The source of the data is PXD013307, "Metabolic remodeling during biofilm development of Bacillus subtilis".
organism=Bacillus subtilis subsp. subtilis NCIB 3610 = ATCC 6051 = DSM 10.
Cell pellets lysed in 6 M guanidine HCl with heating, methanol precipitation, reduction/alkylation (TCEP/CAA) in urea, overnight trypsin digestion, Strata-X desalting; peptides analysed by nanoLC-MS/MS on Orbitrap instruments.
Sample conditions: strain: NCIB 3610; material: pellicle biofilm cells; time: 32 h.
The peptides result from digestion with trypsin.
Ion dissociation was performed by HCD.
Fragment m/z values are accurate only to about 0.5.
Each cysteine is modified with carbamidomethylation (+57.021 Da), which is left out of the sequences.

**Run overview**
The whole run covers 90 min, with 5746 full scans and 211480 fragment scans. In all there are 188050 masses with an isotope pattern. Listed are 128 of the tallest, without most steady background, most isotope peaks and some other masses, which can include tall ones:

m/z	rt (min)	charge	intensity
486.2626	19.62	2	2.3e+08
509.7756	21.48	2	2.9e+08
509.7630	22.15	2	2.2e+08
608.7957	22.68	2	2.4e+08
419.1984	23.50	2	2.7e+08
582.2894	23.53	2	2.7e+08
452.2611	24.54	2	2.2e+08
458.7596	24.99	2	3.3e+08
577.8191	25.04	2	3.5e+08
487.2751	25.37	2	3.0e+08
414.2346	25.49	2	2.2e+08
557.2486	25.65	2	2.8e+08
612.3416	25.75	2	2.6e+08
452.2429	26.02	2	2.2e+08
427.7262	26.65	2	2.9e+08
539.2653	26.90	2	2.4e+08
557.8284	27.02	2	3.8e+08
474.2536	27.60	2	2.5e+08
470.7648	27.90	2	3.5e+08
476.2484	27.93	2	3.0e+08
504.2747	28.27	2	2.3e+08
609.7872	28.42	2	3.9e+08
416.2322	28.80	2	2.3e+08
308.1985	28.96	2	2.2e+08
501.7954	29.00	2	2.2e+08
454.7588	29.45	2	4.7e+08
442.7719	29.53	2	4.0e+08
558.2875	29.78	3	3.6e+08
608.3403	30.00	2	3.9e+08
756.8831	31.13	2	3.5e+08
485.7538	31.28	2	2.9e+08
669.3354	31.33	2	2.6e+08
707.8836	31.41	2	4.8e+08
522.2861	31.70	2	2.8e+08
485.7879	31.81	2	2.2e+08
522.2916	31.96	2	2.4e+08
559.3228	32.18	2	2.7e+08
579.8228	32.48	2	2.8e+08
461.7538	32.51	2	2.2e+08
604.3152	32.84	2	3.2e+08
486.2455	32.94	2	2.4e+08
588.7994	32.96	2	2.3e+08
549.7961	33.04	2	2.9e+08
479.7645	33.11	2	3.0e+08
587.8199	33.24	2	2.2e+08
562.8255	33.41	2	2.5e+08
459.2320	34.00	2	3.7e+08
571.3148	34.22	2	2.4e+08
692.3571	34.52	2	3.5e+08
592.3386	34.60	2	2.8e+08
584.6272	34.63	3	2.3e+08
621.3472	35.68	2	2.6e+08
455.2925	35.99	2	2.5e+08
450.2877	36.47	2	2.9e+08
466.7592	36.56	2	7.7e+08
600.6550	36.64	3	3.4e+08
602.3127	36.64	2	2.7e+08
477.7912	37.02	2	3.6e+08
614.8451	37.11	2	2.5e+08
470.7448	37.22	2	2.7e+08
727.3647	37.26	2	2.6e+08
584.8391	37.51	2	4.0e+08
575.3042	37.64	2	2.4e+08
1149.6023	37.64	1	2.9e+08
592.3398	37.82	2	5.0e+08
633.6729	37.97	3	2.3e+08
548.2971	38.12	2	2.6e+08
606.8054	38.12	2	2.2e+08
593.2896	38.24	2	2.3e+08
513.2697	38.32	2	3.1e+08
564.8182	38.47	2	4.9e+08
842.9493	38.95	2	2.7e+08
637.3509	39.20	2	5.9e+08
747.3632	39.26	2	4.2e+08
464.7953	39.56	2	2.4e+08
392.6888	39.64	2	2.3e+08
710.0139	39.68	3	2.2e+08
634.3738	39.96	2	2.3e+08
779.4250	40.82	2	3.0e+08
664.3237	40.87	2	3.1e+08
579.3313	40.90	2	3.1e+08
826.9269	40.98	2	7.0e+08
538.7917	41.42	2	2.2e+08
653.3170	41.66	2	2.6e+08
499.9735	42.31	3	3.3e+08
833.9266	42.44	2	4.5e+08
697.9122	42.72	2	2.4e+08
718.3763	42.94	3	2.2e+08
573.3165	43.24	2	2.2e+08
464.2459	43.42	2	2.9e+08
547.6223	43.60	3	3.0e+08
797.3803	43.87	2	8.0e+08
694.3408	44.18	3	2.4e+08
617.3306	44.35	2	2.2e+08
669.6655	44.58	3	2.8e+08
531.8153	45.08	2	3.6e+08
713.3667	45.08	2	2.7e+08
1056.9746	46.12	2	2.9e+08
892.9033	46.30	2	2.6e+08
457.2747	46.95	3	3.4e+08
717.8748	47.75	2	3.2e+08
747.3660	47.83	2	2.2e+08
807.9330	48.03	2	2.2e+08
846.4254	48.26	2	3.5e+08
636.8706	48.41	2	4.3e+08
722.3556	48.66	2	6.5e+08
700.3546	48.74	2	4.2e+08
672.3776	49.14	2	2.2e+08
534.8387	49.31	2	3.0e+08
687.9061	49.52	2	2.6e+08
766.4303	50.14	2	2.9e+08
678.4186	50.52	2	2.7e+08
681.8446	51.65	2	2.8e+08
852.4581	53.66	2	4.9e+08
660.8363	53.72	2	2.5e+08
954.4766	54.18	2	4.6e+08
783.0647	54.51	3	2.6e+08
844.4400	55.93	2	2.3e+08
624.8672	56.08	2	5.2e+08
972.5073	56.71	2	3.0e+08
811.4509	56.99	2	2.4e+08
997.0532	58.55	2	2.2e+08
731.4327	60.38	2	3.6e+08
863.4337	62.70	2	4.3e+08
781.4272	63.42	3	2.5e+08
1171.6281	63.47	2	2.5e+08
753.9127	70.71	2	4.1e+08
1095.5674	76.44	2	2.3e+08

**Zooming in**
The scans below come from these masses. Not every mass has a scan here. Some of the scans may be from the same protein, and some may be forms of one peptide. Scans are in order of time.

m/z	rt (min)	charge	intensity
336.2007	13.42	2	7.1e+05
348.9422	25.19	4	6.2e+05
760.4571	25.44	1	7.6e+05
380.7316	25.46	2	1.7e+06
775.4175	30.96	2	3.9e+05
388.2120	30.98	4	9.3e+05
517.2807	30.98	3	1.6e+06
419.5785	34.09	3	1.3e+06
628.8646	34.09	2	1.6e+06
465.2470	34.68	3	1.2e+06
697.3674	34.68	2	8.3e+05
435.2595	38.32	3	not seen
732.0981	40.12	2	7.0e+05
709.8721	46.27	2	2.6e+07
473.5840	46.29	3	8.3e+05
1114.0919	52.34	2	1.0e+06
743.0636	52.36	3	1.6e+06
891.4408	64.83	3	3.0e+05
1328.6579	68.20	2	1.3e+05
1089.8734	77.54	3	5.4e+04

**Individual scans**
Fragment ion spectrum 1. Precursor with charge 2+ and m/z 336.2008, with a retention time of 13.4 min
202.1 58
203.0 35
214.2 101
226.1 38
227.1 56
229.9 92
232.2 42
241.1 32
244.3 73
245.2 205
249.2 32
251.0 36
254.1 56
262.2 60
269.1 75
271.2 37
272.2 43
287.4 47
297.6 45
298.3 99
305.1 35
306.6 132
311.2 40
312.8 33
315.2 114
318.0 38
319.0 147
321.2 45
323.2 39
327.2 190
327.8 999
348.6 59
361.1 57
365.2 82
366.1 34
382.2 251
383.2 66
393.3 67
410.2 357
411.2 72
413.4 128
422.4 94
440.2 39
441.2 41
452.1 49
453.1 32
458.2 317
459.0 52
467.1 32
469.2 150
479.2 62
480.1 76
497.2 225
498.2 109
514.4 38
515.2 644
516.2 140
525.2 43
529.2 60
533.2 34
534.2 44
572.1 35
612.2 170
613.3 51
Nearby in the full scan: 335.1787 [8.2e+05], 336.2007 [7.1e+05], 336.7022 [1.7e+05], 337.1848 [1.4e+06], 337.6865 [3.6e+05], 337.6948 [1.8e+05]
Match: none found

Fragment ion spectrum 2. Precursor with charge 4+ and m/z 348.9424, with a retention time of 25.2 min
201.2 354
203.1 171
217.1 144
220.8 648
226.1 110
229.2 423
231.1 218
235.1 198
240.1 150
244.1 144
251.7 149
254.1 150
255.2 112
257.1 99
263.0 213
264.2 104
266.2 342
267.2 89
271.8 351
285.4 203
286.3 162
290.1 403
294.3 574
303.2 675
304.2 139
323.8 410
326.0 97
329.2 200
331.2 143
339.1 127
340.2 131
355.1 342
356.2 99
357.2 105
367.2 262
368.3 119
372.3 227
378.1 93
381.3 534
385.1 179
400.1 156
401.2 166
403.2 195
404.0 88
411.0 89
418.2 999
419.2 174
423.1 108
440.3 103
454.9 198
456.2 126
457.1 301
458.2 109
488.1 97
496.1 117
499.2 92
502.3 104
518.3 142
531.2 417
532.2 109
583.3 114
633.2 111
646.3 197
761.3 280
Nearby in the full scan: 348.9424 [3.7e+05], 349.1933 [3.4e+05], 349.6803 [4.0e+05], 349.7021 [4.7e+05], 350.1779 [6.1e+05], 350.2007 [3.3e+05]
Match: RFVAGDTIESAVK
Assignment confidence: 40%
Assigned peaks:
531.2,b5
323.8,y6(2+) or b6(2+)
266.2,b5(2+)
646.3,y6 or b6
403.2,b3
385.1,b3-18
456.2,b4-18
532.2,b5 M+1

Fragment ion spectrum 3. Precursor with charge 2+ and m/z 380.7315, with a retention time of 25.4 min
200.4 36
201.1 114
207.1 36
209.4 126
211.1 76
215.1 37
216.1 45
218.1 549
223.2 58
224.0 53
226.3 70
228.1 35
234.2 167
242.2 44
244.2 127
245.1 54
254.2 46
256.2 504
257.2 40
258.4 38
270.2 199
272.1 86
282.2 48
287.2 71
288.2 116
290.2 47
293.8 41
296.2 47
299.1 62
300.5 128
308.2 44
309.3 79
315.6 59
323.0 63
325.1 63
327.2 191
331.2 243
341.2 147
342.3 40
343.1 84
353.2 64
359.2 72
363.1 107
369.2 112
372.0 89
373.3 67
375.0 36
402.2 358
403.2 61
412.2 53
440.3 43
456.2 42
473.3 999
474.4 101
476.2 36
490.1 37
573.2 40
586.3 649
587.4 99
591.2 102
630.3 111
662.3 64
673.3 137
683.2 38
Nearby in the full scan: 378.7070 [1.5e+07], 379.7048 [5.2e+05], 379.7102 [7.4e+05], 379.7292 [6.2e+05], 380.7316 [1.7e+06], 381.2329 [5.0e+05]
Match: SSLAAIAK
Assignment confidence: 99%
Assigned peaks:
473.3,y5
586.3,y6
218.1,y2
402.2,y4
331.2,y3
270.2,b3-18
341.2,b4-18
673.3,y7
288.2,b3
201.1,y2-17
474.4,y5 M+1
587.4,y6 M+1
372.0,precursor-18(2+)
359.2,b4
403.2,y4 M+1
412.2,b5-18

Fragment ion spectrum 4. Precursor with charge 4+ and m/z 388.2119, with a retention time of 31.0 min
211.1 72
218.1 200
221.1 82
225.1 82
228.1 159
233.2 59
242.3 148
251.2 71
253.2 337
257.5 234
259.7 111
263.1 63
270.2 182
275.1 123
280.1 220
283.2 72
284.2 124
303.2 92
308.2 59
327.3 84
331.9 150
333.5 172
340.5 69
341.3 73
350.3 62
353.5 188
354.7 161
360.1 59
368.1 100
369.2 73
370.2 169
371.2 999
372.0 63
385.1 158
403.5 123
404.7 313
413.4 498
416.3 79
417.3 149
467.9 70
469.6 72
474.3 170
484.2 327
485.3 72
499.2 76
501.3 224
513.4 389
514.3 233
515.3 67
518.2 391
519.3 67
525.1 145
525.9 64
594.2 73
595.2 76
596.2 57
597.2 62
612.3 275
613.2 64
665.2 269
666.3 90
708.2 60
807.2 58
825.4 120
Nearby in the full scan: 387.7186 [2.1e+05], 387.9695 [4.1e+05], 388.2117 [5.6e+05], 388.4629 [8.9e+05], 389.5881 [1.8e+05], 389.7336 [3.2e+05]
Match: LRVDQICFTNKR
Assignment confidence: 99%
Assigned peaks:
413.4,y6(2+)
518.2,y4
484.2,b4
612.3,b5
665.2,y5
417.3,y3
825.4,y6
259.7,y4(2+)
303.2,y2
666.3,y5 M+1
595.2,b5-17
341.3,a3
485.3,b4 M+1
519.3,y4 M+1
613.2,b5 M+1

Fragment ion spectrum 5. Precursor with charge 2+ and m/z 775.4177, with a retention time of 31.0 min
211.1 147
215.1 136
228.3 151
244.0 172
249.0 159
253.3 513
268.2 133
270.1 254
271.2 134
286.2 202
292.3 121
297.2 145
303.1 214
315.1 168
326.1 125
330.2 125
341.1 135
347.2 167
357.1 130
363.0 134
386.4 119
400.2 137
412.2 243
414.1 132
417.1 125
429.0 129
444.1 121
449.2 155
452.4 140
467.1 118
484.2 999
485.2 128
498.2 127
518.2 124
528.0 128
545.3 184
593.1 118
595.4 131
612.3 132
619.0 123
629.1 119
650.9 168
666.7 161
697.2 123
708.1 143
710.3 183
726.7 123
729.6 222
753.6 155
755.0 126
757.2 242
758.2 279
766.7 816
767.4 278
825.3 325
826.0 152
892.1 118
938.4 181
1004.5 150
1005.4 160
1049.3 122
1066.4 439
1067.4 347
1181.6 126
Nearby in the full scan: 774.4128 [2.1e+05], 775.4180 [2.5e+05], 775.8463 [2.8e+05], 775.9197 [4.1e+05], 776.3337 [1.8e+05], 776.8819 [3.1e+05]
Same neutral mass as scan 4, in a different charge state and at about the same time. The peaks in common include scan 4's b4, b5, y2, y3, y4 and y6.
Match: LRVDQICFTNKR
Assignment confidence: 99%
Assigned peaks:
484.2,b4
766.7,precursor-18(2+)
1066.4,y8
1067.4,y8 M+1
825.3,y6
270.1,b2
303.1,y2
938.4,y7
400.2,y3-17
612.3,b5
485.2,b4 M+1
417.1,y3
518.2,y4
467.1,b4-17

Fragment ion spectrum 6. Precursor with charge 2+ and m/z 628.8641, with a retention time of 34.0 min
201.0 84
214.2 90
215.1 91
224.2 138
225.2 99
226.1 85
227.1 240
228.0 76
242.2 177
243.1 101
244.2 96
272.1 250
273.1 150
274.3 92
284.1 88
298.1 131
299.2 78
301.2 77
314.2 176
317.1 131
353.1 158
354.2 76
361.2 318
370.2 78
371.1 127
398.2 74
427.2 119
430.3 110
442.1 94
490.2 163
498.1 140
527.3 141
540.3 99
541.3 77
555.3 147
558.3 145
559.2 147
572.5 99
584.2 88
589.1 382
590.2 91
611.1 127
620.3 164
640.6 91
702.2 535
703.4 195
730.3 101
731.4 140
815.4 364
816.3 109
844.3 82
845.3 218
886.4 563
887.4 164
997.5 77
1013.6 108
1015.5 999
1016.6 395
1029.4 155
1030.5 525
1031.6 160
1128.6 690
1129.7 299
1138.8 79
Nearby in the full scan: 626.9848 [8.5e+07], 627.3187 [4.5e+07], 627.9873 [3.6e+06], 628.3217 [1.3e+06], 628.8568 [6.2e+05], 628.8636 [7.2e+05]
Match: KLEALLVEGER
Assignment confidence: 99%
Assigned peaks:
1015.5,y9
1128.6,y10
886.4,y8
702.2,y6
1016.6,y9 M+1
589.1,y5
815.4,y7
361.2,y3
1129.7,y10 M+1
703.4,y6 M+1
242.2,b2
887.4,y8 M+1
490.2,y4
353.1,b3-18
555.3,b5
527.3,a5
224.2,b2-18
371.1,b3
816.3,y7 M+1
442.1,b4
590.2,y5 M+1
214.2,a2
997.5,y9-18

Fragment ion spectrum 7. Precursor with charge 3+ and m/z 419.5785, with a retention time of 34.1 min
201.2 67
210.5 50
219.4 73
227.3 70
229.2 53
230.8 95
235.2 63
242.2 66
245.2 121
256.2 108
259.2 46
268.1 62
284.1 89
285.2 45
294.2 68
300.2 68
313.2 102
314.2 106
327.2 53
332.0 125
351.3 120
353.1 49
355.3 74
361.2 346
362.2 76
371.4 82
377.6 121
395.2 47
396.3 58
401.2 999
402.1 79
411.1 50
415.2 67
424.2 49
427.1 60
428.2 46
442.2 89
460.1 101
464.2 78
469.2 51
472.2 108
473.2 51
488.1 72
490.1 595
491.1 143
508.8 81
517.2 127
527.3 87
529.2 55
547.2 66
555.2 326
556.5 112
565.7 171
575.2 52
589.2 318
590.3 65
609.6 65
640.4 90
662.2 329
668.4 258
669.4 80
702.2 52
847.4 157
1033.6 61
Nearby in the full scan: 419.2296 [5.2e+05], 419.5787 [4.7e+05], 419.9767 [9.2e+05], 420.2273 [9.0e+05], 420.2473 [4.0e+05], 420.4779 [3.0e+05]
The same neutral mass as scan 6, at another charge and at about the same time. Recurring here: that scan's b2, b4, b5, y3, y4, y5 and y6.
Match: KLEALLVEGER
Assignment confidence: 99%
Assigned peaks:
490.1,y4
361.2,y3
555.2,b5
589.2,y5
668.4,b6
491.1,y4 M+1
472.2,y4-18
442.2,b4
669.4,b6 M+1
362.2,y3 M+1
242.2,b2
590.3,y5 M+1
702.2,y6
353.1,b3-18
424.2,b4-18

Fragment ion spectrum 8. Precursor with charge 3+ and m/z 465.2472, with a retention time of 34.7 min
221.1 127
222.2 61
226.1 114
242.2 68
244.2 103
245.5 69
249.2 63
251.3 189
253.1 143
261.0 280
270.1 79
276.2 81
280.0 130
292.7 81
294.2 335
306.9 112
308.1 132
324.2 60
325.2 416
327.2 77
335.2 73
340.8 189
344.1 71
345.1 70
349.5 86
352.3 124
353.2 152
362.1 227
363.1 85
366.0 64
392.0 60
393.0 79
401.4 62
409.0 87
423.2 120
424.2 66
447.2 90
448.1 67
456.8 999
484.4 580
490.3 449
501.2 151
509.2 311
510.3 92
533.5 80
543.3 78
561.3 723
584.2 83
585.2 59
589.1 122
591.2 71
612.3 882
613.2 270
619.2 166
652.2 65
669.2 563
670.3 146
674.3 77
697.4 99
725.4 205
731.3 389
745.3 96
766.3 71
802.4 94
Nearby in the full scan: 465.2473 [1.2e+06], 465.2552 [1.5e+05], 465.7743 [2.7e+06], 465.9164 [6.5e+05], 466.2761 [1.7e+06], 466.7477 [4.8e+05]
Compared with scan 4, this peptide measures about 156.10 Da lighter. Shared peaks include scan 4's b5. Shifted by that mass, divided by the ion's charge: that scan's y3 to 261.0 (y2 here), y4 to 362.1 (y3 here), y5 to 509.2 (y4 here), y6 to 669.2 (y5 here), y6(2+) to 335.2 (y5(2+) here).
Match: LRVDQICFTNK
Assignment confidence: 99%
Assigned peaks:
612.3,b5
669.2,y5
509.2,y4
261.0,y2
613.2,b5 M+1
362.1,y3
725.4,b6
670.3,y5 M+1
253.1,b2-17
306.9,b5(2+)
510.3,y4 M+1
270.1,b2
335.2,y5(2+)
344.1,y3-18
242.2,a2
652.2,y5-17

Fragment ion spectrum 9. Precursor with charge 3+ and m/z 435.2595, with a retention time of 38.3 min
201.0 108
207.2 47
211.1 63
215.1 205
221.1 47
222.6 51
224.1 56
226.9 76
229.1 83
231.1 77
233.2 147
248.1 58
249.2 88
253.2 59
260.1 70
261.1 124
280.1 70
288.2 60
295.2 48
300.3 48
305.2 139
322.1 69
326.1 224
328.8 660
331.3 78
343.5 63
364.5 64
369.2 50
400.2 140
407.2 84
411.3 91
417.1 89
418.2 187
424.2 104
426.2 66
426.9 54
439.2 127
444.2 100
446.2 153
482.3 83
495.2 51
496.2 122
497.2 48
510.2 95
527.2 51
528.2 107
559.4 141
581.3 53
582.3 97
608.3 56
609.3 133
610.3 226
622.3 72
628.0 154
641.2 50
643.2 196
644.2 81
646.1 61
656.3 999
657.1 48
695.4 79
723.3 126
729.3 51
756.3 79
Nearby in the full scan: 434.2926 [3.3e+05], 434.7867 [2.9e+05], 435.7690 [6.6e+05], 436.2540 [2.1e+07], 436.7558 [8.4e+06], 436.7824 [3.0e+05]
Match: no peptide assigned

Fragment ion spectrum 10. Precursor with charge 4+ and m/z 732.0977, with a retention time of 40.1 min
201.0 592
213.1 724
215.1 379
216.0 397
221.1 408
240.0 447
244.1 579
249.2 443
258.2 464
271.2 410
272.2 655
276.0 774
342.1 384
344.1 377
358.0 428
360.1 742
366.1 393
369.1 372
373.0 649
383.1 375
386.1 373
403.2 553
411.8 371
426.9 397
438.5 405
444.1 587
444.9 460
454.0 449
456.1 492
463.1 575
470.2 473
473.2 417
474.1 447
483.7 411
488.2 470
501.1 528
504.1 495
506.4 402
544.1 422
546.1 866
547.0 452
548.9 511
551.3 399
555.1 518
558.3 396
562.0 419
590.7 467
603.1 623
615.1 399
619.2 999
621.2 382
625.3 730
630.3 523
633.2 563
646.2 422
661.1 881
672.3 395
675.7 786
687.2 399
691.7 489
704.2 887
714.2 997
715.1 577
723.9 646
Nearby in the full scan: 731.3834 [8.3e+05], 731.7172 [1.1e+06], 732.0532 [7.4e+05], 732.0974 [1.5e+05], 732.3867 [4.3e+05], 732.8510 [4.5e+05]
Match: unknown

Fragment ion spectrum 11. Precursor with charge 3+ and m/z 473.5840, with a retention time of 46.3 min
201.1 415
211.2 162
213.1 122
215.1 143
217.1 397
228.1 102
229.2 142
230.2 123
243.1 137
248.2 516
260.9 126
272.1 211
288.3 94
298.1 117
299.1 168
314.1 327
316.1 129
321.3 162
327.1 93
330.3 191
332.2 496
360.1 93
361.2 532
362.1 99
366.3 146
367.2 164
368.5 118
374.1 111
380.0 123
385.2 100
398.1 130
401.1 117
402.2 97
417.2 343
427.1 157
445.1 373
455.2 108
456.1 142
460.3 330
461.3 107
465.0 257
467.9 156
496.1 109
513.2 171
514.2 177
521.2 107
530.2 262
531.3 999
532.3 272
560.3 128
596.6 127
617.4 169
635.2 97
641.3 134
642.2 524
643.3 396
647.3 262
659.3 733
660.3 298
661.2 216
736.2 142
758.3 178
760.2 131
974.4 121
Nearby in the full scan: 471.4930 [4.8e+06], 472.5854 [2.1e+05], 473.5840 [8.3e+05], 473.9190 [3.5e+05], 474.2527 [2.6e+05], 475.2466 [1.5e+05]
Match: DTDLSEVQAVLTK
Assignment confidence: 99%
Assigned peaks:
531.3,y5
659.3,y6
361.2,y3
248.2,y2
332.2,b3
217.1,b2
445.1,b4
417.2,a4
460.3,y4
660.3,y6 M+1
530.2,b10(2+)
330.3,y6(2+)
514.2,b5-18
427.1,b4-18
467.9,precursor-18(3+)
461.3,y4 M+1
362.1,y3 M+1

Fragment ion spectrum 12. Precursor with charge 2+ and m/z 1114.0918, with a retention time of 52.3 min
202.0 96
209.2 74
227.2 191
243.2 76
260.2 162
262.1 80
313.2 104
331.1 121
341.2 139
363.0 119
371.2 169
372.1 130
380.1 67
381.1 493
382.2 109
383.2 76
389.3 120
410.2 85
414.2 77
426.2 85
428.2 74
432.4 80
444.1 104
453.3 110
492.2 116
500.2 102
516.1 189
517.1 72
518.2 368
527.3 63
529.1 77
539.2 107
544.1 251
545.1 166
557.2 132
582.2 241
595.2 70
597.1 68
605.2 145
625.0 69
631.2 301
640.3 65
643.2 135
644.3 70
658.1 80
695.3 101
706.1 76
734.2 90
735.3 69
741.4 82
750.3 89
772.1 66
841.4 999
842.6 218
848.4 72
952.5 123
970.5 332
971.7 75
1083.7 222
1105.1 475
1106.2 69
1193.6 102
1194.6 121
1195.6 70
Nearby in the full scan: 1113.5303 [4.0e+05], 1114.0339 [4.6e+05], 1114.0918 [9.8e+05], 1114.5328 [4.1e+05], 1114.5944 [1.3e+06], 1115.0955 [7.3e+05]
Match: LINSETTQEQLEPIIEEIK
Assignment confidence: 99%
Assigned peaks:
841.4,y7
1105.1,precursor-18(2+)
518.2,y4
970.5,y8
631.2,y5
1083.7,y9
842.6,y7 M+1
227.2,b2
371.2,y3-18
260.2,y2
341.2,b3
557.2,b5
952.5,y8-18
1194.6,y10-17
389.3,y3
539.2,b5-18
313.2,a3
500.2,y4-18
410.2,b4-18
741.4,b7-18
243.2,y2-17
971.7,y8 M+1
428.2,b4
209.2,b2-18
1195.6,y10-17 M+1
640.3,b6-18

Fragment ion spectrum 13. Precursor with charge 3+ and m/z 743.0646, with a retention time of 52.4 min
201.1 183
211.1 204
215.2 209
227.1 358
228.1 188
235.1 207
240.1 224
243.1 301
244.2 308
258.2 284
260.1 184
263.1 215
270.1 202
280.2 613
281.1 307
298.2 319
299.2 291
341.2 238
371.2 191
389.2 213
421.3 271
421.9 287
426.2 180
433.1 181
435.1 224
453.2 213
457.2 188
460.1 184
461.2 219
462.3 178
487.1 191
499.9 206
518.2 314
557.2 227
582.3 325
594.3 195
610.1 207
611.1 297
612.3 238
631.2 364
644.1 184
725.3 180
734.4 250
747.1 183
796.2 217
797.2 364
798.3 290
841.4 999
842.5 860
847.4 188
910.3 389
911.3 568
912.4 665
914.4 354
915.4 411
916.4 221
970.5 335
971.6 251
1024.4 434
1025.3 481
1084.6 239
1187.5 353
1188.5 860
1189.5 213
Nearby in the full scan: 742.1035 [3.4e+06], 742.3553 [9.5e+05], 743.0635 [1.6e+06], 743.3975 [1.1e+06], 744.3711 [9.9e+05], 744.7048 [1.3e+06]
The same neutral mass as scan 12, at another charge and at about the same time. Recurring here: scan 12's b3, b5, y2, y3, y4, y5, y7 and y8.
Match: LINSETTQEQLEPIIEEIK
Assignment confidence: 99%
Assigned peaks:
841.4,y7
631.2,y5
227.1,b2
970.5,y8
518.2,y4
421.3,y7(2+)
971.6,y8 M+1
341.2,b3
557.2,b5
389.2,y3
499.9,b9-18(2+)
371.2,y3-18
260.1,y2

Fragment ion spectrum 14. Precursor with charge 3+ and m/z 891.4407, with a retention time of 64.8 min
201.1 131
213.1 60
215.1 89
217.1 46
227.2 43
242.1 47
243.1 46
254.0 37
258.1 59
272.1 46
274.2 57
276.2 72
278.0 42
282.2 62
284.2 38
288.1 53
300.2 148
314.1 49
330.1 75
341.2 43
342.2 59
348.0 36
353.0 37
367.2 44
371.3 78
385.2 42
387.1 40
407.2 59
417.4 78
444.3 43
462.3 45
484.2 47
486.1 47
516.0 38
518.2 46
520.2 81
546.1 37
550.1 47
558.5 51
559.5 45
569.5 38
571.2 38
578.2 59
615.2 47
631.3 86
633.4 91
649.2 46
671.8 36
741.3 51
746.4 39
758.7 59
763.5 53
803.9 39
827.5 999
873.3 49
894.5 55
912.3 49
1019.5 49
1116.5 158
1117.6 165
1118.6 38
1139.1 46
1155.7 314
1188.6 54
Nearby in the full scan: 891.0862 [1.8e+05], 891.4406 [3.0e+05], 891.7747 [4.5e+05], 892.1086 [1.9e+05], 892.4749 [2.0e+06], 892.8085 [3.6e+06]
Match: TIESFAIQEAGM(ox)FDPDTGLLLMTR
Assignment confidence: 99%
Assigned peaks:
827.5,y15(2+) or b15(2+)
1116.5,y10
633.4,y5
215.1,b2
631.3,b6-18
520.2,y4
276.2,y2
407.2,y3
578.2,b5
258.1,y2-18
763.5,y13(2+)
746.4,y6

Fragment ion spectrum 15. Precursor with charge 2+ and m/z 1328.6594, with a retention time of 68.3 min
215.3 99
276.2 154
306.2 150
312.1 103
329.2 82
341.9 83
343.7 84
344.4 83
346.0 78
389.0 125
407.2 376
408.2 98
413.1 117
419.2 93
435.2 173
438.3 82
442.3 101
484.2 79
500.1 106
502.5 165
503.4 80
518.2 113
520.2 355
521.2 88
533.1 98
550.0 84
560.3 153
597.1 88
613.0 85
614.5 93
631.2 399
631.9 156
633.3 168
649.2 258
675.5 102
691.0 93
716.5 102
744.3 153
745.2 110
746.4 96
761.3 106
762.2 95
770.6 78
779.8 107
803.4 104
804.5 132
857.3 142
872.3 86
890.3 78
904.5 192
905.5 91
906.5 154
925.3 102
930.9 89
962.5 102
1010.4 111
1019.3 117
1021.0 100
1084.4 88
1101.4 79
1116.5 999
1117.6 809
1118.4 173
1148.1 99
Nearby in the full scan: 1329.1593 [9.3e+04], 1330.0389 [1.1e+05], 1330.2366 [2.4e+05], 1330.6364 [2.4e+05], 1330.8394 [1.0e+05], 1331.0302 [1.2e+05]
Against scan 14, this peptide measures about 16.00 Da lighter. The peaks in common include that scan's y2, y3, y4, y5 and y10.
Match: TIESFAIQEAGMFDPDTGLLLMTR
Assignment confidence: 99%
Assigned peaks:
1116.5,y10
1117.6,y10 M+1
631.2,b6-18
407.2,y3
520.2,y4
649.2,b6
904.5,y8
633.3,y5
276.2,y2
560.3,b5-18
744.3,b7-18
389.0,y3-18
1019.3,b9 or y9
413.1,b4-18
803.4,y7
408.2,y3 M+1
905.5,y8 M+1
521.2,y4 M+1
872.3,b8-18
890.3,b8

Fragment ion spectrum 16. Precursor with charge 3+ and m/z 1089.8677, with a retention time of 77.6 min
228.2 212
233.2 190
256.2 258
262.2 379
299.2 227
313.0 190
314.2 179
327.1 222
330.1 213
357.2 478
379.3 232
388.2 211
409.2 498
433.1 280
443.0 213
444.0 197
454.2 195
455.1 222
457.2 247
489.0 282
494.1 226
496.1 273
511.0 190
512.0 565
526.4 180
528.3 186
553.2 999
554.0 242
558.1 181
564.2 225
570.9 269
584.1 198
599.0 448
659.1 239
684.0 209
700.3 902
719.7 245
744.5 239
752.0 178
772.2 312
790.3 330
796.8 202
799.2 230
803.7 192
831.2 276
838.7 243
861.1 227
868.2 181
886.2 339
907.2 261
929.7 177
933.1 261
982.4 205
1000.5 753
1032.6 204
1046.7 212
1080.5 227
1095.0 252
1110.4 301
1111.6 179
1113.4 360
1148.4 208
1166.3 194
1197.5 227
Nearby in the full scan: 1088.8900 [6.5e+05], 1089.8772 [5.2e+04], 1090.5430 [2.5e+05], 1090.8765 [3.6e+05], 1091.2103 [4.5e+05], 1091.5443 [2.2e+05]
Match: unassigned

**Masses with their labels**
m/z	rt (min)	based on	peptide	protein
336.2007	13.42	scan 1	no label	-
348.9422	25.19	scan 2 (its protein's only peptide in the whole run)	RFVAGDTIESAVK (only a guess)	fadM, if the peptide is right (rests on one peptide)
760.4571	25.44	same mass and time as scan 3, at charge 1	SSLAAIAK	hepT
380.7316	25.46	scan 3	SSLAAIAK	hepT
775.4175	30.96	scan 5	LRVDQICFTNKR	yozO
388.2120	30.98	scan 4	LRVDQICFTNKR	yozO
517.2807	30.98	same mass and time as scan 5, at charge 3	LRVDQICFTNKR	yozO
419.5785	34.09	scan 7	KLEALLVEGER	yozO
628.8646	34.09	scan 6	KLEALLVEGER	yozO
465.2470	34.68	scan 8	LRVDQICFTNK	yozO
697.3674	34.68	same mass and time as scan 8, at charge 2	LRVDQICFTNK	yozO
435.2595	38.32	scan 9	no label	-
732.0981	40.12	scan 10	no label	-
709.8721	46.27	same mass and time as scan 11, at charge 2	DTDLSEVQAVLTK	yozO
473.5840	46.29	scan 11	DTDLSEVQAVLTK	yozO
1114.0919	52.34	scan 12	LINSETTQEQLEPIIEEIK	hepT
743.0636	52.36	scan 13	LINSETTQEQLEPIIEEIK	hepT
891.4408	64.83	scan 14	TIESFAIQEAGM(ox)FDPDTGLLLMTR	yozO
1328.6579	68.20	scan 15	TIESFAIQEAGMFDPDTGLLLMTR	yozO
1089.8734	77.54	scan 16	no label	-

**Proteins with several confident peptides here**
- Scans 3, 12 and 13: 2 peptides of Heptaprenyl diphosphate synthase component 2 (hepT, P31114). These scans cover residues 283-301 and 334-341 of its 348 residues.
- Scans 4, 5, 6, 7, 8, 11, 14 and 15: 5 peptides of Uncharacterized protein YozO (yozO, O31847). These scans cover residues 14-24, 31-42, 64-87 and 98-110 of its 114 residues.